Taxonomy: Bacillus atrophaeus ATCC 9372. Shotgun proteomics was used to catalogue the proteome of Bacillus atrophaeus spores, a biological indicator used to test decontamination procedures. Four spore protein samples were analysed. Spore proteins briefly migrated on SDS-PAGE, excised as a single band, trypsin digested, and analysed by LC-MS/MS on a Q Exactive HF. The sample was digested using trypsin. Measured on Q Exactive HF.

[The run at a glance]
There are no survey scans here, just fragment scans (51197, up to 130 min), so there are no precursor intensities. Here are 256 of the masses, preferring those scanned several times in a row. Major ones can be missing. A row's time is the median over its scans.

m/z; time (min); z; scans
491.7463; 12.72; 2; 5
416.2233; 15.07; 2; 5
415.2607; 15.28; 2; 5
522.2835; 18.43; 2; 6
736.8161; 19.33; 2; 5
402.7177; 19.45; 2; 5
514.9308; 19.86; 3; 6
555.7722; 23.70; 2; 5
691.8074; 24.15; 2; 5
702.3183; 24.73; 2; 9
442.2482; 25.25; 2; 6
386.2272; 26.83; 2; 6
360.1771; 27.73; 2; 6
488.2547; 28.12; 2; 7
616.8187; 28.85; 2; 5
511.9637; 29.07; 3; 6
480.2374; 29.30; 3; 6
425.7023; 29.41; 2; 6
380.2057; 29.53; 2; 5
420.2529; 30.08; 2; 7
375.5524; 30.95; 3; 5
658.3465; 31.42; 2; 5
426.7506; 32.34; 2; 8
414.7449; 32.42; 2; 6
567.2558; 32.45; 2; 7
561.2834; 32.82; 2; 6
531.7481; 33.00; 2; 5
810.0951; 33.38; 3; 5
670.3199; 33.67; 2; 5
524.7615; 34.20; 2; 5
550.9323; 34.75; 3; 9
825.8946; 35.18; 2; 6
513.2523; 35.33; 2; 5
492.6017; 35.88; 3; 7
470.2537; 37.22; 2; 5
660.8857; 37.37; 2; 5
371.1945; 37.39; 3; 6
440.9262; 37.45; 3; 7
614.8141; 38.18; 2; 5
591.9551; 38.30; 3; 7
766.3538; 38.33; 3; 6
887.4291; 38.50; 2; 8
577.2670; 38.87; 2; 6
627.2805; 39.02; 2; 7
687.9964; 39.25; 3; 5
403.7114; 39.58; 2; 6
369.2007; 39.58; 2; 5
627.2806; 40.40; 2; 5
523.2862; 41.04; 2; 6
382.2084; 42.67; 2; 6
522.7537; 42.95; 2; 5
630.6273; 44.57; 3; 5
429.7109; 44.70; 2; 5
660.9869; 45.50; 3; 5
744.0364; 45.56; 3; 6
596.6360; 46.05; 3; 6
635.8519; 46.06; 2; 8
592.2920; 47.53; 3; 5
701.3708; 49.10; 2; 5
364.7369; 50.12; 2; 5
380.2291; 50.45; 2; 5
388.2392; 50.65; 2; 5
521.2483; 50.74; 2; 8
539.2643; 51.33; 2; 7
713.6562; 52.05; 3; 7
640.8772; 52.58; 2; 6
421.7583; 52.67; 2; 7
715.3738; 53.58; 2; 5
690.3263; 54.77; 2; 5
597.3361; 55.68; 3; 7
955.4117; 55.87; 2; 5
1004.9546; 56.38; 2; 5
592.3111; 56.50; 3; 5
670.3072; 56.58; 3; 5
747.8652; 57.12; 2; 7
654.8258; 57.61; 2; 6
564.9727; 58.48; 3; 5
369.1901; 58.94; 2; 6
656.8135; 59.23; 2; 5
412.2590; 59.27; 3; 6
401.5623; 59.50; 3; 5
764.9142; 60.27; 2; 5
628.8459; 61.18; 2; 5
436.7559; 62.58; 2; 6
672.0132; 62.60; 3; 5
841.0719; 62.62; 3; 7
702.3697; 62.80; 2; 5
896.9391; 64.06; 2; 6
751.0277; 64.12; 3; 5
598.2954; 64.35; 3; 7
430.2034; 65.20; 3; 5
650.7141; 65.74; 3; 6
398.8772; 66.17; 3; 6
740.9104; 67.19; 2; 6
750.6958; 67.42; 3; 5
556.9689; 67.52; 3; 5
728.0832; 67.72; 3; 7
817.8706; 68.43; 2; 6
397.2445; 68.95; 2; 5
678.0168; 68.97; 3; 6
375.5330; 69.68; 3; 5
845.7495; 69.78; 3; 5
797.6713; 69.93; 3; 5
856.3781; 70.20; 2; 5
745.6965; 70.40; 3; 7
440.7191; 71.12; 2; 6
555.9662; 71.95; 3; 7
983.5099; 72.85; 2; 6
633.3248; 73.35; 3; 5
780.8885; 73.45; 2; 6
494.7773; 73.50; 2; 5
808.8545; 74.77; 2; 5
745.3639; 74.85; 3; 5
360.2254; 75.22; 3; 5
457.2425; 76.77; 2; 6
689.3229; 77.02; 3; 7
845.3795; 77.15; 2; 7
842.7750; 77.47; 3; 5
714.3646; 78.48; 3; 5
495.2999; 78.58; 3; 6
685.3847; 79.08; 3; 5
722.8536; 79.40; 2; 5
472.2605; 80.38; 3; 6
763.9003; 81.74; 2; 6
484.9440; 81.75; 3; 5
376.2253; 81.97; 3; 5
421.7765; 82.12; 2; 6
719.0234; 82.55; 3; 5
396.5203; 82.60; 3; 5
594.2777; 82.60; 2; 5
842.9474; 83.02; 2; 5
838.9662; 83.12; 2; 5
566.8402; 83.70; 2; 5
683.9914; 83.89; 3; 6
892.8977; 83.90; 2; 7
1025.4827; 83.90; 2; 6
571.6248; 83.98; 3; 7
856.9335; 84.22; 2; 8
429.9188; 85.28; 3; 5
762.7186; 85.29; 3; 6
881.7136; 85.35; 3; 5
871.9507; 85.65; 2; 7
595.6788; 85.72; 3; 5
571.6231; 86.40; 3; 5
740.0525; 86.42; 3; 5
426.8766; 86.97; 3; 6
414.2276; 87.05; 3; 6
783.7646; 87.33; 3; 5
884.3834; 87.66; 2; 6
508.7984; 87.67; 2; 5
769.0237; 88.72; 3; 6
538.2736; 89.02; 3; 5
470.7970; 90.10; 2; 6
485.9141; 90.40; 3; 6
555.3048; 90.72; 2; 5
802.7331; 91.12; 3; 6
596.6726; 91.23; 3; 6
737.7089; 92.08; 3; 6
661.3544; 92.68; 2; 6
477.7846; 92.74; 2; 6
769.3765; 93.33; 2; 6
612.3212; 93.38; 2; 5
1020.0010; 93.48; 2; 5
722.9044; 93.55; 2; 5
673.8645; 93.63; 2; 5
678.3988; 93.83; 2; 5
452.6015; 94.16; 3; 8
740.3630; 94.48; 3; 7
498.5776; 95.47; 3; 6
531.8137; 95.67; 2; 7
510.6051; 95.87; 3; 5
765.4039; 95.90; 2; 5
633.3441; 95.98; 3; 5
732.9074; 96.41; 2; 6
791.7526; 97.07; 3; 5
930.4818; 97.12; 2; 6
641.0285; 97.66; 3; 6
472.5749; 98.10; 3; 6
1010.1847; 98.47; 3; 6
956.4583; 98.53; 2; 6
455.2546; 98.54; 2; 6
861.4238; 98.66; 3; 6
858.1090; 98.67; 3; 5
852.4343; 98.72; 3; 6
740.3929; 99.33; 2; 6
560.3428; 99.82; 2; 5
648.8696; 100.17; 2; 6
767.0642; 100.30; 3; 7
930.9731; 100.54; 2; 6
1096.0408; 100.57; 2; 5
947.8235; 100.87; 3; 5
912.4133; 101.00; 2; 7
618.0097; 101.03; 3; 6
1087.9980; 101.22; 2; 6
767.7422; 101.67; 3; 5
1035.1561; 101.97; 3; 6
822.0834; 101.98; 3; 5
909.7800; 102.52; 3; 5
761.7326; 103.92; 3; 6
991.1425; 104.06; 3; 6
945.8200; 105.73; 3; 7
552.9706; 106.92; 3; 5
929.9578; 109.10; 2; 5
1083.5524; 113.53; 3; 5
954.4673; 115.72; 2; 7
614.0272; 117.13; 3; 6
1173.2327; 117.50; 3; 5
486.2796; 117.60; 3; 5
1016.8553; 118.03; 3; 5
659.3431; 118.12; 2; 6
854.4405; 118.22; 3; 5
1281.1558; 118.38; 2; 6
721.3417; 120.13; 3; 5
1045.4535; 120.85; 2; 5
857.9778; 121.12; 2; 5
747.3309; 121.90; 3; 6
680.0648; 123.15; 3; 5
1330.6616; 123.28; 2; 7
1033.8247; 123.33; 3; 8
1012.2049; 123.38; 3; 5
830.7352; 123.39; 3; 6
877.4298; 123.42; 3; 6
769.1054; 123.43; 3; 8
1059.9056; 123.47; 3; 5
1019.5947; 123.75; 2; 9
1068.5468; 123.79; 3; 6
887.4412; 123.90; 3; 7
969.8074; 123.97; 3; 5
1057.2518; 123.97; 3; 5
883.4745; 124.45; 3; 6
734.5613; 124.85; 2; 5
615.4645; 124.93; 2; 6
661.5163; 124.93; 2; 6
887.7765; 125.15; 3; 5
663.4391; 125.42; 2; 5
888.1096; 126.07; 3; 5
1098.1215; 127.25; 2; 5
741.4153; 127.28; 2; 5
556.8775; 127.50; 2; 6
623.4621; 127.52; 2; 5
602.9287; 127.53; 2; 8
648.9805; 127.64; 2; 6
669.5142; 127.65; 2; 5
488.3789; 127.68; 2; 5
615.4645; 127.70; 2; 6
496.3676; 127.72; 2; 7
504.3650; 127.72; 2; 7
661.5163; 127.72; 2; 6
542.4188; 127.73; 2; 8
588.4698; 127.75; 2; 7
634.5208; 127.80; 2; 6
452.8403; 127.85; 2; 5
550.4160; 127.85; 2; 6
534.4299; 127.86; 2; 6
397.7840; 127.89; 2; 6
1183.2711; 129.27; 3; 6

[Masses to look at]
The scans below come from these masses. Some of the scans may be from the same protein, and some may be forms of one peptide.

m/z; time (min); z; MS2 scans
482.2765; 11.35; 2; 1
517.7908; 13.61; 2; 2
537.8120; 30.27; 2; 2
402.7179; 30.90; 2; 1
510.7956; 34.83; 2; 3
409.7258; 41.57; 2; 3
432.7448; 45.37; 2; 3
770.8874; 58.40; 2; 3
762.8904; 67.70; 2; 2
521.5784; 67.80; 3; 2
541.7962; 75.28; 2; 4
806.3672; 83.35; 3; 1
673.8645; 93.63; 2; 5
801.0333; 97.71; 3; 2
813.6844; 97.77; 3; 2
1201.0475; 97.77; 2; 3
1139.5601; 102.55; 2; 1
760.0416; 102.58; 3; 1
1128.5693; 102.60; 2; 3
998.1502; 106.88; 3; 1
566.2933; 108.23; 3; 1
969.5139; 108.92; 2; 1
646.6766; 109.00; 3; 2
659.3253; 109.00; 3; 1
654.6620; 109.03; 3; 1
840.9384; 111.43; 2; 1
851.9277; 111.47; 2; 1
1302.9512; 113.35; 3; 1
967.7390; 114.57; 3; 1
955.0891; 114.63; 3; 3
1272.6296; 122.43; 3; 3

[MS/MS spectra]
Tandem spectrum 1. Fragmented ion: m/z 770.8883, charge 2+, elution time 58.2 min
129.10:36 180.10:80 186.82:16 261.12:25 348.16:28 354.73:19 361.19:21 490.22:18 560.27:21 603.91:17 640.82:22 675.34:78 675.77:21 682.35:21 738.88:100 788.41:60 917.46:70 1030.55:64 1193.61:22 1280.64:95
Matched peaks: 361.19 -> y(3) +EGR; 490.22 -> y(4) +E; 675.34 -> y(6) +GK; 788.41 -> y(7) +I; 917.46 -> y(8) +E; 1030.55 -> y(9) +I; 1193.61 -> y(10) +Y; 1280.64 -> y(11) +S; 640.82 -> y(11) 2+; 261.12 -> b(2) +IM(+15.99); 348.16 -> b(3) +S; 738.88 -> prec-CH4SO 2+
Shortlist: {"IM(+15.99)SYIEIGKEEGR": "firm, 99%"}

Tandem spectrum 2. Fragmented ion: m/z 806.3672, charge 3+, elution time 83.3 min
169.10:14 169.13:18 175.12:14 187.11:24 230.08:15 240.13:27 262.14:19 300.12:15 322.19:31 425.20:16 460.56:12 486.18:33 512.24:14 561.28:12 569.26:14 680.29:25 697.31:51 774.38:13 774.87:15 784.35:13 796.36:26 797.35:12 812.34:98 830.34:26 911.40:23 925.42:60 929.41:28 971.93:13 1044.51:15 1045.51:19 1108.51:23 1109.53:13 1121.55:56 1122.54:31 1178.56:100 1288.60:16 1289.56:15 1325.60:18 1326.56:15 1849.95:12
Matched peaks: 262.14 -> y(2) +DK; 425.20 -> y(3) +Y; 512.24 -> y(4) +S; 569.26 -> y(5) +G; 697.31 -> y(6) +Q; 812.34 -> y(7) +D; 925.42 -> y(8) +I; 1121.55 -> y(10) +PV; 561.28 -> y(10) 2+; 1178.56 -> y(11) +G; 1325.60 -> y(12) +M(+15.99); 187.11 -> b(2) +VS; 830.34 -> b(9); 929.41 -> b(10) +V; 680.29 -> y(6)-NH3; 169.10 -> b(2)-H2O; 240.13 -> b(3)-H2O; 911.40 -> b(10)-H2O; 300.12 -> int SPD; 486.18 -> int PDSAD
Shortlist: {"VSASPDSADVYM(+15.99)GPVIDQGSYDK": "firm, 99%"}

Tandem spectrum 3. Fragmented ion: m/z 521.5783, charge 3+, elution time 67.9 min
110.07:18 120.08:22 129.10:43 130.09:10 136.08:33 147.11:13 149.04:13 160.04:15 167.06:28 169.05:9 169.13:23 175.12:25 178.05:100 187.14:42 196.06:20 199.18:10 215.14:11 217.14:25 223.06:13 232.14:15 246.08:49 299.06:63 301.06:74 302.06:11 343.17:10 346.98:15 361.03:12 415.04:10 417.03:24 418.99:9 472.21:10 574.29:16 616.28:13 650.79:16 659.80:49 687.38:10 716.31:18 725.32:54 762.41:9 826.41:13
Matched peaks: 175.12 -> y(1) +R; 232.14 -> y(2) +G; 616.28 -> y(10) 2+; 659.80 -> y(11) 2+ +S; 725.32 -> y(12) 2+ +M; 343.17 -> y(3)-H2O; 472.21 -> y(4)-H2O; 650.79 -> y(11)-H2O 2+; 716.31 -> y(12)-H2O 2+; 217.14 -> a(2); 136.08 -> immonium Y
Shortlist: {"IMSYIEIGKEEGR with a calcium ion in place of two protons (+37.947 Da); the site is not settled": "tentative, 40%", "another sequence or form": "tentative, 60%"}

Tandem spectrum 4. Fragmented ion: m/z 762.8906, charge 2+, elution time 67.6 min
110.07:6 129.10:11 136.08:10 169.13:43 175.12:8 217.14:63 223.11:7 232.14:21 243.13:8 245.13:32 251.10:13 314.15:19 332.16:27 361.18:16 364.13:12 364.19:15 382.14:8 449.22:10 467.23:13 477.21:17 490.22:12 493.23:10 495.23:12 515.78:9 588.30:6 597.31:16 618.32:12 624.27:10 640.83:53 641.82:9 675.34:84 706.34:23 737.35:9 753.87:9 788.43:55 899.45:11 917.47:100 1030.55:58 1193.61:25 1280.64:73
Against scan 1, this peptide measures about 16.00 Da lighter. Recurring here: scan 1's y(4), y(6), y(7), y(8), y(9), y(10), y(11) and y(11) 2+. Moved by the same mass: scan 1's b(2) to 245.13, b(3) to 332.16.
Matched peaks: 175.12 -> y(1) +R; 232.14 -> y(2) +G; 361.18 -> y(3) +E; 490.22 -> y(4) +E; 618.32 -> y(5) +K; 675.34 -> y(6) +G; 788.43 -> y(7) +I; 917.47 -> y(8) +E; 1030.55 -> y(9) +I; 515.78 -> y(9) 2+; 1193.61 -> y(10) +Y; 597.31 -> y(10) 2+; 1280.64 -> y(11) +S; 640.83 -> y(11) 2+; 706.34 -> y(12) 2+ +M; 245.13 -> b(2) +IM; 332.16 -> b(3) +S; 495.23 -> b(4) +Y; 737.35 -> b(6) +IE; 899.45 -> y(8)-H2O; 588.30 -> y(10)-H2O 2+; 314.15 -> b(3)-H2O; 477.21 -> b(4)-H2O; 217.14 -> a(2); 467.23 -> a(4); 223.11 -> int SY-CO; 243.13 -> int IE; 251.10 -> int SY; 364.13 -> int MSY-H2O; 364.19 -> int SYI; 382.14 -> int MSY; 493.23 -> int SYIE; 136.08 -> immonium Y
Shortlist: {"IMSYIEIGKEEGR": "firm, 99%"}

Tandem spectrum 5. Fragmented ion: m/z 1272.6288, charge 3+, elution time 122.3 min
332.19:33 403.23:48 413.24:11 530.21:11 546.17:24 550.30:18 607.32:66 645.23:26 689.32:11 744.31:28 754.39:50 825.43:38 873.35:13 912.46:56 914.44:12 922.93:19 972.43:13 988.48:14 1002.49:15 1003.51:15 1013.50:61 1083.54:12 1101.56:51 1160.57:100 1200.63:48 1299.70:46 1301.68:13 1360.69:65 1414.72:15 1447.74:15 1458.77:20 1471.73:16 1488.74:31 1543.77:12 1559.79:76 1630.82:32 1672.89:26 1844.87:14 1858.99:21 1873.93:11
Matched peaks: 332.19 -> y(3) +GQK; 403.23 -> y(4) +A; 550.30 -> y(5) +F; 607.32 -> y(6) +G; 754.39 -> y(7) +F; 825.43 -> y(8) +A; 912.46 -> y(9) +S; 1013.50 -> y(10) +T; 1160.57 -> y(11) +F; 1360.69 -> y(13) +SI; 1488.74 -> y(14) +Q; 1559.79 -> y(15) +A; 1630.82 -> y(16) +A; 413.24 -> b(4); 1002.49 -> b(10); 1101.56 -> b(11) +V; 1200.63 -> b(12) +V; 1299.70 -> b(13) +V; 1414.72 -> b(14) +D; 1543.77 -> b(15) +E; 922.93 -> b(18) 2+ +DAD; 1471.73 -> y(14)-NH3; 1083.54 -> b(11)-H2O
Shortlist: {"VIAEMGGKDTVVVDEDADVELAAQSIFTSAFGFAGQK": "firm, 99%"}

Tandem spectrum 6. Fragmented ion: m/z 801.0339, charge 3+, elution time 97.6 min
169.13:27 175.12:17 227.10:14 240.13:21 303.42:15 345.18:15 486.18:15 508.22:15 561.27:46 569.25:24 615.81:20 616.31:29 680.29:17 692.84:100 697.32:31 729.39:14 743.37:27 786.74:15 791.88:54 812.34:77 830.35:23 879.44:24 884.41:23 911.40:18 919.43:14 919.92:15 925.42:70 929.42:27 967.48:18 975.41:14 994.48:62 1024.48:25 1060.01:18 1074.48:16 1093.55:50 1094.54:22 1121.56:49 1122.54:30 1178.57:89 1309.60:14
Compared with scan 2, this peptide measures about 16.00 Da lighter. Recurring here: scan 2's b(10), y(5), y(6), y(7), y(8), y(10), y(10) 2+ and y(11). Shifted by that mass: scan 2's y(12) to 1309.60.
Matched peaks: 569.25 -> y(5); 697.32 -> y(6) +Q; 812.34 -> y(7) +D; 925.42 -> y(8) +I; 1024.48 -> y(9) +V; 1121.56 -> y(10) +P; 561.27 -> y(10) 2+; 1178.57 -> y(11) +G; 1309.60 -> y(12) +M; 345.18 -> b(4); 830.35 -> b(9); 929.42 -> b(10) +V; 680.29 -> y(6)-NH3; 240.13 -> b(3)-H2O; 911.40 -> b(10)-H2O; 1074.48 -> b(11)-H2O; 486.18 -> int PDSAD
Shortlist: {"VSASPDSADVYMGPVIDQGSYDK": "firm, 99%"}

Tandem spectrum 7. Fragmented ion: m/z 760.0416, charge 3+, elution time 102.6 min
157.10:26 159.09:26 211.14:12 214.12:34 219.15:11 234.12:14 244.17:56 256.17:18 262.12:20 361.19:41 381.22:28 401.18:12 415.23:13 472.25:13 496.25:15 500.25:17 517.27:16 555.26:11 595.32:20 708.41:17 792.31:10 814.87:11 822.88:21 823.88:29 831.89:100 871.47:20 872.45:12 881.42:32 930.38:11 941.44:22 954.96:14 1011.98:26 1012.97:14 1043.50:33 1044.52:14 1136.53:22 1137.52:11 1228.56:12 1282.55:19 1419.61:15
Matched peaks: 244.17 -> y(2) +PK; 381.22 -> y(3) +H; 496.25 -> y(4) +D; 595.32 -> y(5) +V; 708.41 -> y(6) +L; 871.47 -> y(7) +Y; 1043.50 -> y(9) +GD; 831.89 -> y(16) 2+; 881.42 -> y(17) 2+ +V; 954.96 -> y(18) 2+ +F; 1011.98 -> y(19) 2+ +N; 157.10 -> b(2) +GV; 256.17 -> b(3) +V; 517.27 -> b(5) +NF; 1136.53 -> b(12); 822.88 -> y(16)-H2O 2+; 500.25 -> b(5)-NH3; 214.12 -> int VN; 234.12 -> int NF-CO; 262.12 -> int NF; 361.19 -> int VNF
Shortlist: {"GVVNFVPGSGAEVGDYLVDHPK plus a sodium ion in place of a proton (+21.982 Da), site not determined": "good, 90%"}

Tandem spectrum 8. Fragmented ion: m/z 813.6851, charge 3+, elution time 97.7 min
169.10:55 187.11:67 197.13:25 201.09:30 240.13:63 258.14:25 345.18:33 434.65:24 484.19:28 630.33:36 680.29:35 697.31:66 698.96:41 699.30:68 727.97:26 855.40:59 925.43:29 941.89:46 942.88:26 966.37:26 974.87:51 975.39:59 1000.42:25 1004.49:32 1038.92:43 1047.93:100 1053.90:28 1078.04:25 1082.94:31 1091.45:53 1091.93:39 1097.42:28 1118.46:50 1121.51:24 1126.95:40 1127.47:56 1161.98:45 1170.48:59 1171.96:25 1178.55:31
Matched peaks: 697.31 -> y(6); 925.43 -> y(8) +ID; 1178.55 -> y(11) +GPV; 941.89 -> y(17) 2+; 1047.93 -> y(19) 2+ +PD; 1091.45 -> y(20) 2+ +S; 727.97 -> y(20) 3+; 1126.95 -> y(21) 2+ +A; 1170.48 -> y(22) 2+ +S; 187.11 -> b(2) +VS; 258.14 -> b(3) +A; 345.18 -> b(4) +S; 680.29 -> y(6)-NH3; 1038.92 -> y(19)-H2O 2+; 1082.94 -> y(20)-NH3 2+; 1118.46 -> y(21)-NH3 2+; 1161.98 -> y(22)-NH3 2+; 169.10 -> b(2)-H2O; 240.13 -> b(3)-H2O; 197.13 -> int PV
Shortlist: {"VSASPDSADVYMGPVIDQGSYDK plus a potassium ion in place of a proton (+37.956 Da), site not determined": "tentative, 40%", "another sequence or form": "tentative, 60%"}

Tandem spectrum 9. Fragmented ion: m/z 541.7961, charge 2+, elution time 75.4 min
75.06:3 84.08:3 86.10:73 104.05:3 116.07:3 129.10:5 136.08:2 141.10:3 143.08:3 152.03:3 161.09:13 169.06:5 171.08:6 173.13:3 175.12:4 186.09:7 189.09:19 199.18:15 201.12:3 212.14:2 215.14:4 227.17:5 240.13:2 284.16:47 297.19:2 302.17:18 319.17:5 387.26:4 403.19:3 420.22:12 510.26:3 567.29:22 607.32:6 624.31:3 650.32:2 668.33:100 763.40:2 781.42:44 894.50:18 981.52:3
Matched peaks: 175.12 -> y(1) +R; 319.17 -> y(3) +GS; 420.22 -> y(4) +T; 567.29 -> y(5) +F; 668.33 -> y(6) +T; 781.42 -> y(7) +I; 894.50 -> y(8) +L; 189.09 -> b(2) +TS; 302.17 -> b(3) +L; 403.19 -> y(4)-NH3; 650.32 -> y(6)-H2O; 763.40 -> y(7)-H2O; 171.08 -> b(2)-H2O; 284.16 -> b(3)-H2O; 161.09 -> a(2); 173.13 -> int SL-CO; 199.18 -> int LI-CO; 201.12 -> int SL; 215.14 -> int IT; 227.17 -> int LI; 86.10 -> immonium L/I
Shortlist: {"TSLITFTGSR": "firm, 99%"}

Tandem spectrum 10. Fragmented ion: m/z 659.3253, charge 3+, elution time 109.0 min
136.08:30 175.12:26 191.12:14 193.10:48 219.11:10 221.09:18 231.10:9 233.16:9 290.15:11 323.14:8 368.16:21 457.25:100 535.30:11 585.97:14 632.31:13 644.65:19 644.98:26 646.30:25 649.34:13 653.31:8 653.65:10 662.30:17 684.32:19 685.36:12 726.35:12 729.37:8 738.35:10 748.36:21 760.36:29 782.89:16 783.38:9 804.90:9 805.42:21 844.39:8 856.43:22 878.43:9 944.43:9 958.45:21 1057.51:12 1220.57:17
Matched peaks: 175.12 -> y(1) +R; 457.25 -> y(4) +PNA; 685.36 -> y(6) +LD; 684.32 -> y(12) 2+; 748.36 -> y(13) 2+ +K; 804.90 -> y(14) 2+ +I; 878.43 -> y(15) 2+ +F; 585.97 -> y(15) 3+; 221.09 -> b(2) +GY; 368.16 -> b(3) +F; 646.30 -> b(11) 2+; 760.36 -> b(13) 2+ +LD; 193.10 -> a(2); 653.65 -> prec-NH3 3+; 191.12 -> int FA-CO; 219.11 -> int FA; 136.08 -> immonium Y
Shortlist: {"GYFIKPTIFADLDPNAR and a calcium ion in place of two protons (+37.947 Da), position not fixed by the fragments": "tentative, 40%", "another sequence or form": "tentative, 60%"}

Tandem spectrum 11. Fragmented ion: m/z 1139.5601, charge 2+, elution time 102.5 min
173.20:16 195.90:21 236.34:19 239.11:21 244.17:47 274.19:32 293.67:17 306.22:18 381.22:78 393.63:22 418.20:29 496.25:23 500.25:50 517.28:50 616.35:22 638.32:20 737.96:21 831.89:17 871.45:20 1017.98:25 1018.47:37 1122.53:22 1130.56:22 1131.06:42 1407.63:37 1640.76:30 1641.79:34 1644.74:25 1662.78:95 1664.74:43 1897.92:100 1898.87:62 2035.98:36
Matched peaks: 244.17 -> y(2) +PK; 381.22 -> y(3) +H; 496.25 -> y(4) +D; 871.45 -> y(7) +YLV; 1662.78 -> y(16); 831.89 -> y(16) 2+; 517.28 -> b(5); 616.35 -> b(6) +V; 1407.63 -> b(15); 1897.92 -> b(19); 1017.98 -> b(20) 2+ +H; 1644.74 -> y(16)-H2O; 500.25 -> b(5)-NH3; 1130.56 -> prec-H2O 2+; 1131.06 -> prec-NH3 2+
Shortlist: {"GVVNFVPGSGAEVGDYLVDHPK and a sodium ion in place of a proton (+21.982 Da), position not fixed by the fragments": "tentative, 40%", "another sequence or form": "tentative, 60%"}

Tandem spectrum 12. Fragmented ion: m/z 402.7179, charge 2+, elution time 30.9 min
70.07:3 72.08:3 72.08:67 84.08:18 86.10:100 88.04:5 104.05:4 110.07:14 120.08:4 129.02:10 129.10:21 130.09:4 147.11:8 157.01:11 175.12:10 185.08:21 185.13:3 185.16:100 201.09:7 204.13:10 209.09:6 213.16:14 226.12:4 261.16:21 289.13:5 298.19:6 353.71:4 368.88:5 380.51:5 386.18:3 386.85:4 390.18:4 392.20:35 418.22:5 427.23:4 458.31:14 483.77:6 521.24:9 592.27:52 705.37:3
Matched peaks: 147.11 -> y(1) +K; 204.13 -> y(2) +G; 261.16 -> y(3) +G; 392.20 -> y(4) +M; 521.24 -> y(5) +E; 592.27 -> y(6) +A; 213.16 -> b(2) +VI; 129.10 -> y(1)-H2O; 130.09 -> y(1)-NH3; 185.16 -> a(2); 185.13 -> int IA; 201.09 -> int AE; 72.08 -> immonium V; 84.08 -> immonium K-NH3; 86.10 -> immonium L/I; 104.05 -> immonium M
Shortlist: {"VIAEMGGK": "firm, 99%"}

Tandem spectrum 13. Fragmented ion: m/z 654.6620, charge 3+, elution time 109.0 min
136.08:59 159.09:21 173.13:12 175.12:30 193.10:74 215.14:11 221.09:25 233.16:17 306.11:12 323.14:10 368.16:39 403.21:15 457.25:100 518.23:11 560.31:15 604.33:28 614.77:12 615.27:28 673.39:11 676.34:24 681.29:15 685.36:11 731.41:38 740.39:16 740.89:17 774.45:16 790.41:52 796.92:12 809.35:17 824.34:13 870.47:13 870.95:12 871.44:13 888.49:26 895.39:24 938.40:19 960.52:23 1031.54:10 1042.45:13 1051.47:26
Matched peaks: 175.12 -> y(1) +R; 457.25 -> y(4) +PNA; 685.36 -> y(6) +LD; 824.34 -> y(7) +D(+23.96); 1042.45 -> y(9) +FA; 871.44 -> y(15) 2+; 221.09 -> b(2) +GY; 368.16 -> b(3) +F; 790.41 -> b(7)-NH3; 193.10 -> a(2); 215.14 -> int TI; 136.08 -> immonium Y
Shortlist: {"GYFIKPTIFADLDPNAR + an aluminium ion in place of three protons (+23.958 Da) (site open)": "good, 90%"}

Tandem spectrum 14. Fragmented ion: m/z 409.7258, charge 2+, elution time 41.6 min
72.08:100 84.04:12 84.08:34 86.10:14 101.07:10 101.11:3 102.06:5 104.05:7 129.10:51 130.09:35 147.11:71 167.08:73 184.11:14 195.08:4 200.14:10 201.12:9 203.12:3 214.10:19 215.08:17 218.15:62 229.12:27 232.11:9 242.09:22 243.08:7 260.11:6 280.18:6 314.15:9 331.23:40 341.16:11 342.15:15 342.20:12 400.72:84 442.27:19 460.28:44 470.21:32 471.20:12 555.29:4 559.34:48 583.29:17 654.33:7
Matched peaks: 147.11 -> y(1) +K; 218.15 -> y(2) +A; 331.23 -> y(3) +L; 460.28 -> y(4) +E; 559.34 -> y(5) +V; 280.18 -> y(5) 2+; 260.11 -> b(2) +QM; 129.10 -> y(1)-H2O; 130.09 -> y(1)-NH3; 200.14 -> y(2)-H2O; 201.12 -> y(2)-NH3; 442.27 -> y(4)-H2O; 242.09 -> b(2)-H2O; 243.08 -> b(2)-NH3; 341.16 -> b(3)-H2O; 342.15 -> b(3)-NH3; 470.21 -> b(4)-H2O; 583.29 -> b(5)-H2O; 654.33 -> b(6)-H2O; 101.07 -> a(1); 232.11 -> a(2); 400.72 -> prec-H2O 2+; 229.12 -> int VE; 342.20 -> int VEL; 72.08 -> immonium V; 84.04 -> immonium E-H2O; 84.08 -> immonium K-NH3; 86.10 -> immonium L/I; 101.11 -> immonium K; 102.06 -> immonium E; 104.05 -> immonium M
Shortlist: {"QMVELAK": "firm, 99%"}

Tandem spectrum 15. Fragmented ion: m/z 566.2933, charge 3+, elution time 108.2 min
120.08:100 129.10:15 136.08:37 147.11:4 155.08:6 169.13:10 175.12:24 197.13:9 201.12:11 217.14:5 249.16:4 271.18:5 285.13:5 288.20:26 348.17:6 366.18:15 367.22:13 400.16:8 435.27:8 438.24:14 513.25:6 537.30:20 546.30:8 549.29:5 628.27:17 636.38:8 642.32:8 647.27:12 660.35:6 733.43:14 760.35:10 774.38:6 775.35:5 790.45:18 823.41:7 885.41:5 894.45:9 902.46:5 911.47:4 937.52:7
Matched peaks: 147.11 -> y(1) +K; 438.24 -> y(4) +GFS; 537.30 -> y(5) +V; 636.38 -> y(6) +V; 733.43 -> y(7) +P; 367.22 -> y(7) 2+; 790.45 -> y(8) +G; 937.52 -> y(9) +F; 647.27 -> b(5); 760.35 -> b(6) +I; 129.10 -> y(1)-H2O; 197.13 -> b(2)-CH4SO; 155.08 -> int GP; 120.08 -> immonium F
Shortlist: {"LM(+15.99)QEEIFGPVVGFSK": "firm, 99%"}

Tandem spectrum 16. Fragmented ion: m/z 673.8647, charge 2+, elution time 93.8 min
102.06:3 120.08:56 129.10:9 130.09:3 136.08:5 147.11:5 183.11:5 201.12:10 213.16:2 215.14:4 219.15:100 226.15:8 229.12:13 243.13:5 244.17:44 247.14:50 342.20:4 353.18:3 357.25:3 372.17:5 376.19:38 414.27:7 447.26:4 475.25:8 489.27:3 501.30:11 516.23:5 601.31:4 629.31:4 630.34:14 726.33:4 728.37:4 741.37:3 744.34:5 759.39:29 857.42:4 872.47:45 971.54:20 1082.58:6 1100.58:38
Matched peaks: 147.11 -> y(1) +K; 244.17 -> y(2) +P; 357.25 -> y(3) +L; 414.27 -> y(4) +G; 501.30 -> y(5) +S; 630.34 -> y(6) +E; 759.39 -> y(7) +E; 872.47 -> y(8) +L; 971.54 -> y(9) +V; 1100.58 -> y(10) +E; 247.14 -> b(2) +FV; 376.19 -> b(3) +E; 475.25 -> b(4) +V; 129.10 -> y(1)-H2O; 130.09 -> y(1)-NH3; 226.15 -> y(2)-H2O; 741.37 -> y(7)-H2O; 219.15 -> a(2); 447.26 -> a(4); 201.12 -> int VE-CO; 213.16 -> int VL; 215.14 -> int LE-CO; 229.12 -> int VE; 243.13 -> int LE; 342.20 -> int EVL; 372.17 -> int LEE; 102.06 -> immonium E; 120.08 -> immonium F
Shortlist: {"FVEVLEESGLPK": "firm, 99%"}

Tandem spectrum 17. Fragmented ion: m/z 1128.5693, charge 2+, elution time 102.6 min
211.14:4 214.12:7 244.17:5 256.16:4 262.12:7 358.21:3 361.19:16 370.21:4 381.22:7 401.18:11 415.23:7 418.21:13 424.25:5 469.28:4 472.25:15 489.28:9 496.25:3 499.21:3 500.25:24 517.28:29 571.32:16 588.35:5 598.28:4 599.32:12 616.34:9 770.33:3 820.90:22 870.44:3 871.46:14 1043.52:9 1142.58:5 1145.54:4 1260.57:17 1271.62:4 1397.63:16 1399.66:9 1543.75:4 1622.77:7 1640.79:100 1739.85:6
Relative to scan 7, the neutral mass is about 21.98 Da lighter. The peaks in common include that scan's b(3), b(5), y(2), y(3), y(4), y(7) and y(9). Shifted by that mass, divided by the ion's charge: scan 7's y(16) 2+ to 820.90, y(17) 2+ to 870.44.
Matched peaks: 244.17 -> y(2) +PK; 381.22 -> y(3) +H; 496.25 -> y(4) +D; 871.46 -> y(7) +YLV; 1043.52 -> y(9) +GD; 1142.58 -> y(10) +V; 1271.62 -> y(11) +E; 1543.75 -> y(15); 1640.79 -> y(16) +P; 820.90 -> y(16) 2+; 1739.85 -> y(17) +V; 870.44 -> y(17) 2+; 256.16 -> b(3) +GVV; 370.21 -> b(4) +N; 517.28 -> b(5) +F; 616.34 -> b(6) +V; 1622.77 -> y(16)-H2O; 500.25 -> b(5)-NH3; 599.32 -> b(6)-NH3; 489.28 -> a(5); 588.35 -> a(6); 214.12 -> int VN; 262.12 -> int NF; 361.19 -> int VNF
Shortlist: {"GVVNFVPGSGAEVGDYLVDHPK": "firm, 99%"}

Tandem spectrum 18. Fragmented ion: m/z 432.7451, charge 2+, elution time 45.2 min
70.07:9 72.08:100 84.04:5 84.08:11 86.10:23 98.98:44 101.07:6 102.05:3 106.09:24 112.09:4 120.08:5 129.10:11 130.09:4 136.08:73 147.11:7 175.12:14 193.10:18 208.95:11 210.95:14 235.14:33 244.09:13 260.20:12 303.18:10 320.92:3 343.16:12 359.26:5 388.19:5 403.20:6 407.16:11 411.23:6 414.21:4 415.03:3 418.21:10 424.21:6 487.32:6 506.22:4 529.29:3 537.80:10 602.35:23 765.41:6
Matched peaks: 147.11 -> y(1) +K; 260.20 -> y(2) +L; 359.26 -> y(3) +V; 487.32 -> y(4) +Q; 602.35 -> y(5) +D; 765.41 -> y(6) +Y; 506.22 -> b(4); 129.10 -> y(1)-H2O; 130.09 -> y(1)-NH3; 235.14 -> a(2); 244.09 -> int DQ; 343.16 -> int DQV; 407.16 -> int YDQ; 72.08 -> immonium V; 84.04 -> immonium Q-NH3; 84.08 -> immonium K-NH3; 86.10 -> immonium L/I; 101.07 -> immonium Q; 136.08 -> immonium Y
Shortlist: {"VYDQVLK": "firm, 99%"}

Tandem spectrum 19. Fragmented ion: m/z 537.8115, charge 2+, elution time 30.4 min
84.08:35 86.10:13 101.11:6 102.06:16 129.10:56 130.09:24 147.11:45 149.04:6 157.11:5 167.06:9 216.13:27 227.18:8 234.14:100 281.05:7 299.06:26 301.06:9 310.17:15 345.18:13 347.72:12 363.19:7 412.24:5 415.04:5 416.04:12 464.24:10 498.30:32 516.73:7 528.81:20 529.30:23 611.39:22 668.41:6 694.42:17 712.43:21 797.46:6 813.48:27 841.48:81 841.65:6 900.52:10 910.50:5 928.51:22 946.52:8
Matched peaks: 147.11 -> y(1) +K; 234.14 -> y(2) +S; 363.19 -> y(3) +E; 464.24 -> y(4) +T; 498.30 -> b(4); 611.39 -> b(5) +I; 712.43 -> b(6) +T; 841.48 -> b(7) +E; 928.51 -> b(8) +S; 129.10 -> y(1)-H2O; 130.09 -> y(1)-NH3; 216.13 -> y(2)-H2O; 345.18 -> y(3)-H2O; 694.42 -> b(6)-H2O; 347.72 -> b(6)-H2O 2+; 412.24 -> b(7)-H2O 2+; 910.50 -> b(8)-H2O; 813.48 -> a(7); 900.52 -> a(8); 528.81 -> prec-H2O 2+; 529.30 -> prec-NH3 2+; 84.08 -> immonium K-NH3; 86.10 -> immonium L/I; 101.11 -> immonium K; 102.06 -> immonium E
Shortlist: {"RVIEITESK": "firm, 99%"}

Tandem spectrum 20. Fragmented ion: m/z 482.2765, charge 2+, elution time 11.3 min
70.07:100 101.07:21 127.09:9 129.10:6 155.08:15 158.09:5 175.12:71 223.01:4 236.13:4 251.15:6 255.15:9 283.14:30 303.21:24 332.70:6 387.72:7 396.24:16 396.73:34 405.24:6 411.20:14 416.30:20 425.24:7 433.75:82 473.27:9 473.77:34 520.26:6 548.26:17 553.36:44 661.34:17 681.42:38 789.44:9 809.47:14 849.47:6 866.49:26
Matched peaks: 175.12 -> y(1) +R; 303.21 -> y(2) +K; 416.30 -> y(3) +L; 553.36 -> y(4) +H; 681.42 -> y(5) +Q; 809.47 -> y(6) +Q; 405.24 -> y(6) 2+; 866.49 -> y(7) +G; 433.75 -> y(7) 2+; 155.08 -> b(2) +PG; 283.14 -> b(3) +Q; 411.20 -> b(4) +Q; 548.26 -> b(5) +H; 661.34 -> b(6) +L; 789.44 -> b(7) +K; 158.09 -> y(1)-NH3; 332.70 -> y(5)-NH3 2+; 396.73 -> y(6)-NH3 2+; 849.47 -> y(7)-NH3; 425.24 -> y(7)-NH3 2+; 127.09 -> a(2); 255.15 -> a(3); 520.26 -> a(5); 473.27 -> prec-H2O 2+; 473.77 -> prec-NH3 2+; 251.15 -> int HL; 70.07 -> immonium P; 101.07 -> immonium Q
Shortlist: {"PGQQHLKR": "firm, 99%"}

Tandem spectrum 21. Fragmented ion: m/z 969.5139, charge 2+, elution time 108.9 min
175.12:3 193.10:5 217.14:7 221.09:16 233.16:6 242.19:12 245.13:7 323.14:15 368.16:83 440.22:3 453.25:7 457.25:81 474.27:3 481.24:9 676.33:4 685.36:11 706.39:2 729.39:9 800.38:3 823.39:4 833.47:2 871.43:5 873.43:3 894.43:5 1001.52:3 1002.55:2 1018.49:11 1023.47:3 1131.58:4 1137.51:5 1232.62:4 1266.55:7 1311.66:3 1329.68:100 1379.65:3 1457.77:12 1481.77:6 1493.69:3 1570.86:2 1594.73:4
Relative to scan 13, the neutral mass is about 23.95 Da lighter. The peaks in common include that scan's b(2), b(3), y(1), y(4) and y(6). Moved by the same mass: that scan's y(7) to 800.38, y(9) to 1018.49.
Matched peaks: 175.12 -> y(1) +R; 457.25 -> y(4) +PNA; 685.36 -> y(6) +LD; 800.38 -> y(7) +D; 871.43 -> y(8) +A; 1018.49 -> y(9) +F; 1131.58 -> y(10) +I; 1232.62 -> y(11) +T; 1329.68 -> y(12) +P; 1457.77 -> y(13) +K; 729.39 -> y(13) 2+; 1570.86 -> y(14) +I; 221.09 -> b(2) +GY; 368.16 -> b(3) +F; 481.24 -> b(4) +I; 706.39 -> b(6) +KP; 1481.77 -> b(13); 440.22 -> y(4)-NH3; 1311.66 -> y(12)-H2O; 193.10 -> a(2); 453.25 -> a(4); 242.19 -> int IK
Shortlist: {"GYFIKPTIFADLDPNAR": "firm, 99%"}

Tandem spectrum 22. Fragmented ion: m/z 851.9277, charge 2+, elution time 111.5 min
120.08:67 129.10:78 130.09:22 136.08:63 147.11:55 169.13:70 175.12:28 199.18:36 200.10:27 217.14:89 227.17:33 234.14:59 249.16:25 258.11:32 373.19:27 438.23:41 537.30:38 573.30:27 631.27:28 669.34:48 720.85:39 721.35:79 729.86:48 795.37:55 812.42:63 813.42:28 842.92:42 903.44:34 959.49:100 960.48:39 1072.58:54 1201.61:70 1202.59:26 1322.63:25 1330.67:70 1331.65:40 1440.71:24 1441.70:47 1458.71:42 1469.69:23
Matched peaks: none
Shortlist: unassigned

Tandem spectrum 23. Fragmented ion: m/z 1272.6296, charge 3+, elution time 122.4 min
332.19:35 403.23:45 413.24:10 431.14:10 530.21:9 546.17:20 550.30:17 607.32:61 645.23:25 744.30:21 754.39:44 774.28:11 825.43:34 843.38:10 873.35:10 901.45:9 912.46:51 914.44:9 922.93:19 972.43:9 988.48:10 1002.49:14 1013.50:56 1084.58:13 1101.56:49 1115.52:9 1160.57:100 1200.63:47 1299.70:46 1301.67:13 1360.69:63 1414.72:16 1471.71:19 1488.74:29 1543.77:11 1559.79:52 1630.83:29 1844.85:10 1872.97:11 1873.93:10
Same precursor as scan 5 and at about the same time. Shared peaks include scan 5's y(8), y(9), y(10), y(11), y(13), y(14), y(15) and y(16).
Matched peaks: 332.19 -> y(3) +GQK; 403.23 -> y(4) +A; 550.30 -> y(5) +F; 607.32 -> y(6) +G; 754.39 -> y(7) +F; 825.43 -> y(8) +A; 912.46 -> y(9) +S; 1013.50 -> y(10) +T; 1160.57 -> y(11) +F; 1360.69 -> y(13) +SI; 1488.74 -> y(14) +Q; 1559.79 -> y(15) +A; 1630.83 -> y(16) +A; 413.24 -> b(4); 901.45 -> b(9); 1002.49 -> b(10) +T; 1101.56 -> b(11) +V; 1200.63 -> b(12) +V; 1299.70 -> b(13) +V; 1414.72 -> b(14) +D; 1543.77 -> b(15) +E; 1844.85 -> b(18) +DAD; 922.93 -> b(18) 2+; 1471.71 -> y(14)-NH3; 431.14 -> int DEDA
Shortlist: {"VIAEMGGKDTVVVDEDADVELAAQSIFTSAFGFAGQK": "firm, 99%"}

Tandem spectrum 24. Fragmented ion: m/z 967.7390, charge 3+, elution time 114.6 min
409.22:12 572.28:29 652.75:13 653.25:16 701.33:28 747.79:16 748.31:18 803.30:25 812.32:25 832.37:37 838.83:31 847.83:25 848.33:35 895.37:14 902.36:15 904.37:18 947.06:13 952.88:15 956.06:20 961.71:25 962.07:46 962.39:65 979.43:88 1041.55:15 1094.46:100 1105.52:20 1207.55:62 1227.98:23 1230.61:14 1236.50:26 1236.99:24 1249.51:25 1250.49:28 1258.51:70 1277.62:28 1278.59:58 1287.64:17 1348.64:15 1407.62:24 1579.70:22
Matched peaks: 409.22 -> y(3) +YAR; 572.28 -> y(4) +Y; 701.33 -> y(5) +E; 832.37 -> y(6) +M; 979.43 -> y(7) +F; 1094.46 -> y(8) +D; 1207.55 -> y(9) +I; 1278.59 -> y(10) +A; 1407.62 -> y(11) +E; 1579.70 -> y(13) +TA; 1258.51 -> y(21) 2+; 747.79 -> b(14) 2+; 812.32 -> b(15) 2+ +E; 847.83 -> b(16) 2+ +A; 904.37 -> b(17) 2+ +I; 652.75 -> b(12)-H2O 2+; 803.30 -> b(15)-H2O 2+; 838.83 -> b(16)-H2O 2+; 895.37 -> b(17)-H2O 2+; 952.88 -> b(18)-H2O 2+; 653.25 -> b(12)-H2O 2+ iso1; 848.33 -> b(16) 2+ iso1
Shortlist: {"EAGKPWNEADADTAEAIDFMEYYAR plus a calcium ion in place of two protons (+37.947 Da), site not determined": "tentative, 40%", "another sequence or form": "tentative, 60%"}

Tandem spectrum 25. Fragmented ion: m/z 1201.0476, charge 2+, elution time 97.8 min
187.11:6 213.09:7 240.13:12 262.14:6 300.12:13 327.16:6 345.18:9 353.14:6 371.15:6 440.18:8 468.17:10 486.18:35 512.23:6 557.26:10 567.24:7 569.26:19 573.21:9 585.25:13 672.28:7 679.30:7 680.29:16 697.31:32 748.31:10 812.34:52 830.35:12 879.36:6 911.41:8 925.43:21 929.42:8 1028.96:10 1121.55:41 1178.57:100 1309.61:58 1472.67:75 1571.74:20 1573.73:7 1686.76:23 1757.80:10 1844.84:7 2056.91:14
Same neutral mass as scan 6, at another charge and at about the same time. The peaks in common include scan 6's b(10), y(5), y(6), y(7), y(8), y(10), y(11) and y(12).
Matched peaks: 262.14 -> y(2) +DK; 512.23 -> y(4) +SY; 569.26 -> y(5) +G; 697.31 -> y(6) +Q; 812.34 -> y(7) +D; 925.43 -> y(8) +I; 1121.55 -> y(10) +PV; 1178.57 -> y(11) +G; 1309.61 -> y(12) +M; 1472.67 -> y(13) +Y; 1571.74 -> y(14) +V; 1686.76 -> y(15) +D; 1757.80 -> y(16) +A; 1844.84 -> y(17) +S; 2056.91 -> y(19) +PD; 1028.96 -> y(19) 2+; 187.11 -> b(2) +VS; 345.18 -> b(4) +AS; 557.26 -> b(6) +PD; 830.35 -> b(9) +SAD; 929.42 -> b(10) +V; 679.30 -> y(6)-H2O; 680.29 -> y(6)-NH3; 240.13 -> b(3)-H2O; 327.16 -> b(4)-H2O; 911.41 -> b(10)-H2O; 213.09 -> int PD; 300.12 -> int SPD; 371.15 -> int ASPD; 486.18 -> int PDSAD; 585.25 -> int PDSADV
Shortlist: {"VSASPDSADVYMGPVIDQGSYDK": "firm, 99%"}

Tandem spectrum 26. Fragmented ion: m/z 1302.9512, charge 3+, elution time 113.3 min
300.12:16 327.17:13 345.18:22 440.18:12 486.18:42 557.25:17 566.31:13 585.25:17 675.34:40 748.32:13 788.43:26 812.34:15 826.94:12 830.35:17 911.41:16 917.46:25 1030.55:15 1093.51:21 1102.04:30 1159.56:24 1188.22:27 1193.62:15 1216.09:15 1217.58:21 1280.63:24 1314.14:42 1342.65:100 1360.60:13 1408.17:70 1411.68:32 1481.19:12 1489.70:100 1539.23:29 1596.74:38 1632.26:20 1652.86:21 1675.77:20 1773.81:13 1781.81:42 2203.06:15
Compared with scan 25, this peptide measures about 1505.75 Da heavier. Recurring here: that scan's b(4), b(6) and b(9). Moved by the same mass, divided by the ion's charge: scan 25's y(6) to 2203.06 (y(19) here), y(19) 2+ to 1781.81 (y(32) 2+ here).
Matched peaks: 675.34 -> y(6); 788.43 -> y(7) +I; 917.46 -> y(8) +E; 1030.55 -> y(9) +I; 1193.62 -> y(10) +Y; 1280.63 -> y(11) +S; 1411.68 -> y(12) +M; 1652.86 -> y(14) +KI; 826.94 -> y(14) 2+; 2203.06 -> y(19); 1102.04 -> y(19) 2+; 1159.56 -> y(20) 2+ +D; 1216.09 -> y(21) 2+ +I; 1314.14 -> y(23) 2+ +PV; 1342.65 -> y(24) 2+ +G; 1408.17 -> y(25) 2+ +M; 1489.70 -> y(26) 2+ +Y; 1539.23 -> y(27) 2+ +V; 1596.74 -> y(28) 2+ +D; 1632.26 -> y(29) 2+ +A; 1675.77 -> y(30) 2+ +S; 1781.81 -> y(32) 2+ +PD; 345.18 -> b(4); 557.25 -> b(6) +PD; 830.35 -> b(9) +SAD; 1773.81 -> b(33) 2+; 1093.51 -> y(19)-NH3 2+; 1481.19 -> y(26)-NH3 2+; 327.17 -> b(4)-H2O; 812.34 -> b(9)-H2O; 911.41 -> b(10)-H2O; 300.12 -> int SPD; 486.18 -> int PDSAD; 585.25 -> int PDSADV
Shortlist: {"VSASPDSADVYMGPVIDQGSYDKIMSYIEIGKEEGR": "firm, 99%"}

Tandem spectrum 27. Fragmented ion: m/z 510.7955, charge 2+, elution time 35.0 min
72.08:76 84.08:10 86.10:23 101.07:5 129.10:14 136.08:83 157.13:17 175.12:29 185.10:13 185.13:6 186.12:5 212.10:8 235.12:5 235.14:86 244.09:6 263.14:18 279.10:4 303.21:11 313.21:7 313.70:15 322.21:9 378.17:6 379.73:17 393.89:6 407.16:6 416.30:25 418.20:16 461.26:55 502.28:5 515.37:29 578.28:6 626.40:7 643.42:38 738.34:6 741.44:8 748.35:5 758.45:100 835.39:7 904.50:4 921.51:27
Compared with scan 18, the neutral mass is about 156.10 Da heavier. Moved by the same mass: that scan's y(1) to 303.21 (y(2) here), y(2) to 416.30 (y(3) here), y(3) to 515.37 (y(4) here), y(4) to 643.42 (y(5) here), y(5) to 758.45 (y(6) here).
Matched peaks: 175.12 -> y(1) +R; 303.21 -> y(2) +K; 416.30 -> y(3) +L; 515.37 -> y(4) +V; 643.42 -> y(5) +Q; 322.21 -> y(5) 2+; 758.45 -> y(6) +D; 379.73 -> y(6) 2+; 921.51 -> y(7) +Y; 461.26 -> y(7) 2+; 263.14 -> b(2) +VY; 378.17 -> b(3) +D; 626.40 -> y(5)-NH3; 313.70 -> y(5)-NH3 2+; 235.14 -> a(2); 502.28 -> prec-NH3 2+; 244.09 -> int DQ; 279.10 -> int YD; 407.16 -> int YDQ; 72.08 -> immonium V; 84.08 -> immonium K-NH3; 86.10 -> immonium L/I; 101.07 -> immonium Q; 136.08 -> immonium Y
Shortlist: {"VYDQVLKR": "firm, 99%"}

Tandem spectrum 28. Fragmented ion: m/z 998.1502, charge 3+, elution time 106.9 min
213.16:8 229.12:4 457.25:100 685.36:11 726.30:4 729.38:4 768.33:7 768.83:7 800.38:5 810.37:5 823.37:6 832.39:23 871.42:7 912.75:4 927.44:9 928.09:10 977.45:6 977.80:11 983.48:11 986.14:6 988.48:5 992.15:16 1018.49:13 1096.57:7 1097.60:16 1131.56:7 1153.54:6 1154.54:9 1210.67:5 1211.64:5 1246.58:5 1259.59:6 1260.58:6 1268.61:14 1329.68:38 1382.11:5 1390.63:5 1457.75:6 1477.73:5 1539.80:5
Matched peaks: 457.25 -> y(4); 685.36 -> y(6) +LD; 800.38 -> y(7) +D; 871.42 -> y(8) +A; 1018.49 -> y(9) +F; 1329.68 -> y(12) +PTI; 1457.75 -> y(13) +K; 729.38 -> y(13) 2+; 1153.54 -> y(20) 2+; 1390.63 -> y(26) 2+; 213.16 -> b(2) +LV; 768.33 -> b(15) 2+; 832.39 -> b(16) 2+ +K; 1154.54 -> b(22) 2+; 1268.61 -> b(24) 2+ +LD; 1382.11 -> y(26)-NH3 2+; 823.37 -> b(16)-H2O 2+; 1259.59 -> b(24)-H2O 2+; 992.15 -> prec-H2O 3+; 229.12 -> int DL; 768.83 -> b(15) 2+ iso1
Shortlist: {"LVSGGTGDDSKGYFIKPTIFADLDPNAR with a calcium ion in place of two protons (+37.947 Da) (unlocalised)": "tentative, 40%", "another sequence or form": "tentative, 60%"}

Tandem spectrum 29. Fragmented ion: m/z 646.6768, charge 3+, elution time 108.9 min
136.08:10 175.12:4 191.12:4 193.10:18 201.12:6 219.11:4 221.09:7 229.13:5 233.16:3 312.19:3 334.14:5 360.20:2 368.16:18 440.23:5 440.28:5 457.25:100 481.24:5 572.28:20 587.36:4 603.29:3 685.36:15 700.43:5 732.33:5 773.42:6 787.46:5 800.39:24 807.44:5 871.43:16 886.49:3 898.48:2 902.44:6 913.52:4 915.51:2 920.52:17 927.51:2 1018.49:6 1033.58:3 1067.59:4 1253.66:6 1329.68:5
The same neutral mass as scan 21, at another charge and at about the same time. Recurring here: scan 21's b(4), y(1), y(4), y(6), y(7), y(8), y(9) and y(12).
Matched peaks: 175.12 -> y(1) +R; 360.20 -> y(3) +NA; 457.25 -> y(4) +P; 229.13 -> y(4) 2+; 572.28 -> y(5) +D; 685.36 -> y(6) +L; 800.39 -> y(7) +D; 871.43 -> y(8) +A; 1018.49 -> y(9) +F; 1329.68 -> y(12) +PTI; 221.09 -> b(2) +GY; 368.16 -> b(3) +F; 481.24 -> b(4) +I; 807.44 -> b(7) +KPT; 920.52 -> b(8) +I; 1067.59 -> b(9) +F; 1253.66 -> b(11) +AD; 440.23 -> y(4)-NH3; 193.10 -> a(2); 191.12 -> int FA-CO; 219.11 -> int FA; 312.19 -> int PTI; 334.14 -> int FAD; 136.08 -> immonium Y
Shortlist: {"GYFIKPTIFADLDPNAR": "firm, 99%"}

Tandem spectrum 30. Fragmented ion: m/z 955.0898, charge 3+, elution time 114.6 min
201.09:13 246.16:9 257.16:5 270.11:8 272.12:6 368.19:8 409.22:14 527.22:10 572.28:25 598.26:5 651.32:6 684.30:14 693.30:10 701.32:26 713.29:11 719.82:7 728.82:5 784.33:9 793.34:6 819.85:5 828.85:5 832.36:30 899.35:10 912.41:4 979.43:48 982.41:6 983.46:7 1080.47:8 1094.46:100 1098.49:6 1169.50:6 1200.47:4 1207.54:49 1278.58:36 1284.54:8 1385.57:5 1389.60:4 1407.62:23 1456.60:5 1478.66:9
Matched peaks: 246.16 -> y(2) +AR; 409.22 -> y(3) +Y; 572.28 -> y(4) +Y; 701.32 -> y(5) +E; 832.36 -> y(6) +M; 979.43 -> y(7) +F; 1094.46 -> y(8) +D; 1207.54 -> y(9) +I; 1278.58 -> y(10) +A; 1407.62 -> y(11) +E; 1478.66 -> y(12) +A; 201.09 -> b(2) +EA; 912.41 -> b(8); 983.46 -> b(9) +A; 1098.49 -> b(10) +D; 1284.54 -> b(12) +AD; 693.30 -> b(13) 2+ +T; 728.82 -> b(14) 2+ +A; 793.34 -> b(15) 2+ +E; 828.85 -> b(16) 2+ +A; 684.30 -> y(5)-NH3; 1389.60 -> y(11)-H2O; 368.19 -> b(4)-H2O; 651.32 -> b(6)-H2O; 1080.47 -> b(10)-H2O; 719.82 -> b(14)-H2O 2+; 784.33 -> b(15)-H2O 2+; 819.85 -> b(16)-H2O 2+; 257.16 -> int AGK; 272.12 -> int AEA; 527.22 -> int PWNE; 598.26 -> int PWNEA; 713.29 -> int PWNEAD
Shortlist: {"EAGKPWNEADADTAEAIDFMEYYAR": "firm, 99%"}

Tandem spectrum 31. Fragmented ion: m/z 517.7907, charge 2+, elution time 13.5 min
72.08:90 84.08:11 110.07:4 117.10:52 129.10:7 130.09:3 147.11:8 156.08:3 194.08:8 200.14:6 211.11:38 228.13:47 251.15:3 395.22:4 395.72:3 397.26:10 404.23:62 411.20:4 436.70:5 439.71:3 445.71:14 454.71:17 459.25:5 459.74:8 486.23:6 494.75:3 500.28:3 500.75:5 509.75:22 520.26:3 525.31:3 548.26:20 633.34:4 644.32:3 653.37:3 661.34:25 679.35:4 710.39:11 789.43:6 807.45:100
Matched peaks: 147.11 -> y(1) +K; 397.26 -> y(3) +HL; 525.31 -> y(4) +Q; 653.37 -> y(5) +Q; 710.39 -> y(6) +G; 807.45 -> y(7) +P; 404.23 -> y(7) 2+; 228.13 -> b(2) +VQ; 129.10 -> y(1)-H2O; 130.09 -> y(1)-NH3; 395.72 -> y(7)-NH3 2+; 459.74 -> y(8)-NH3 2+; 211.11 -> b(2)-NH3; 200.14 -> a(2); 251.15 -> int HL; 411.20 -> int QPGQ; 548.26 -> int PGQQH; 661.34 -> int PGQQHL; 72.08 -> immonium V; 84.08 -> immonium K-NH3; 110.07 -> immonium H
Shortlist: {"VQPGQQHLK": "firm, 99%"}

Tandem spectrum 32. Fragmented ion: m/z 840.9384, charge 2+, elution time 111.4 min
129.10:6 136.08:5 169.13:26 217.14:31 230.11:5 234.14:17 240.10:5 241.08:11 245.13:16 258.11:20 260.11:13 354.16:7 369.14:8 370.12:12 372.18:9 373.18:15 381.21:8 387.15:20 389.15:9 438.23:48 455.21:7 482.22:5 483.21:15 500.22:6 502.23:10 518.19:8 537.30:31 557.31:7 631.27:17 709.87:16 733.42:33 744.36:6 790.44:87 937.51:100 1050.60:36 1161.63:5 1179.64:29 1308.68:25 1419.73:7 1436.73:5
Compared with scan 15, this peptide measures about 16.00 Da lighter. Recurring here: that scan's y(4), y(5), y(7), y(8) and y(9). Shifted by that mass: scan 15's b(5) to 631.27, b(6) to 744.36.
Matched peaks: 234.14 -> y(2) +SK; 381.21 -> y(3) +F; 438.23 -> y(4) +G; 537.30 -> y(5) +V; 733.42 -> y(7) +PV; 790.44 -> y(8) +G; 937.51 -> y(9) +F; 1050.60 -> y(10) +I; 1179.64 -> y(11) +E; 1308.68 -> y(12) +E; 1436.73 -> y(13) +Q; 245.13 -> b(2) +LM; 502.23 -> b(4) +QE; 631.27 -> b(5) +E; 744.36 -> b(6) +I; 129.10 -> y(1)-H2O; 1161.63 -> y(11)-H2O; 709.87 -> y(13)-H2O 2+; 217.14 -> a(2); 230.11 -> int QE-CO; 240.10 -> int QE-H2O; 258.11 -> int QE; 260.11 -> int MQ; 354.16 -> int EEI-H2O; 369.14 -> int QEE-H2O; 372.18 -> int EEI; 387.15 -> int QEE; 389.15 -> int MQE; 518.19 -> int MQEE
Shortlist: {"LMQEEIFGPVVGFSK": "firm, 99%"}

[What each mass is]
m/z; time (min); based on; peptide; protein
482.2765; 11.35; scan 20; PGQQHLKR; rocA
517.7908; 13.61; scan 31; VQPGQQHLK; rocA
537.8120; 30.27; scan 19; RVIEITESK; rocA
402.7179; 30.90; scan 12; VIAEMGGK; rocA
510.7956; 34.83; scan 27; VYDQVLKR; rocA
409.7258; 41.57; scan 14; QMVELAK; rocA
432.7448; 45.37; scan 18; VYDQVLK; rocA
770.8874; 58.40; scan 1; IM(+15.99)SYIEIGKEEGR; rocA
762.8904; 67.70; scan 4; IMSYIEIGKEEGR; rocA
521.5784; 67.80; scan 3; IMSYIEIGKEEGR and a calcium ion in place of two protons (+37.947 Da), position not fixed by the fragments (only a guess); rocA, if the peptide is right
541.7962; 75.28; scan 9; TSLITFTGSR; rocA
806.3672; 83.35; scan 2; VSASPDSADVYM(+15.99)GPVIDQGSYDK; rocA
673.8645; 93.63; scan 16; FVEVLEESGLPK; rocA
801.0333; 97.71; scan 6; VSASPDSADVYMGPVIDQGSYDK; rocA
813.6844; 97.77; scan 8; VSASPDSADVYMGPVIDQGSYDK with a potassium ion in place of a proton (+37.956 Da); the site is not settled (only a guess); rocA, if the peptide is right
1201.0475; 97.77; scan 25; VSASPDSADVYMGPVIDQGSYDK; rocA
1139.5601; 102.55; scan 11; GVVNFVPGSGAEVGDYLVDHPK with a sodium ion in place of a proton (+21.982 Da) (unlocalised) (only a guess); rocA, if the peptide is right
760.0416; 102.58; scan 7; GVVNFVPGSGAEVGDYLVDHPK and a sodium ion in place of a proton (+21.982 Da), position not fixed by the fragments; rocA
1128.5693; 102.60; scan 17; GVVNFVPGSGAEVGDYLVDHPK; rocA
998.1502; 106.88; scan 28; LVSGGTGDDSKGYFIKPTIFADLDPNAR plus a calcium ion in place of two protons (+37.947 Da), site not determined (only a guess); rocA, if the peptide is right
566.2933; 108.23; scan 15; LM(+15.99)QEEIFGPVVGFSK; rocA
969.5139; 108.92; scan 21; GYFIKPTIFADLDPNAR; rocA
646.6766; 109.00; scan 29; GYFIKPTIFADLDPNAR; rocA
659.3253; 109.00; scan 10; GYFIKPTIFADLDPNAR with a calcium ion in place of two protons (+37.947 Da) (unlocalised) (only a guess); rocA, if the peptide is right
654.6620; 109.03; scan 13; GYFIKPTIFADLDPNAR, carrying an aluminium ion in place of three protons (+23.958 Da) at an undetermined site; rocA
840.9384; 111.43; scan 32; LMQEEIFGPVVGFSK; rocA
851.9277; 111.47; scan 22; unlabelled; -
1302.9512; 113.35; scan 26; VSASPDSADVYMGPVIDQGSYDKIMSYIEIGKEEGR; rocA
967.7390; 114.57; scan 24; EAGKPWNEADADTAEAIDFMEYYAR + a calcium ion in place of two protons (+37.947 Da) (site open) (only a guess); rocA, if the peptide is right
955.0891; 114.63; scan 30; EAGKPWNEADADTAEAIDFMEYYAR; rocA
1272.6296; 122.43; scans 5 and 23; VIAEMGGKDTVVVDEDADVELAAQSIFTSAFGFAGQK; rocA

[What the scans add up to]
- Scans 1, 2, 4, 5, 6, 7, 9, 12, 13, 14, 15, 16, 17, 18, 19, 20, 21, 23, 25, 26, 27, 29, 30, 31 and 32: 17 peptides of 1-pyrroline-5-carboxylate dehydrogenase (rocA, A0ABM5M4L2). These scans cover residues 122-153, 217-260, 273-319, 332-383 and 395-426 of its 515 residues. Scans 3, 8, 10, 11, 24 and 28 may belong here too.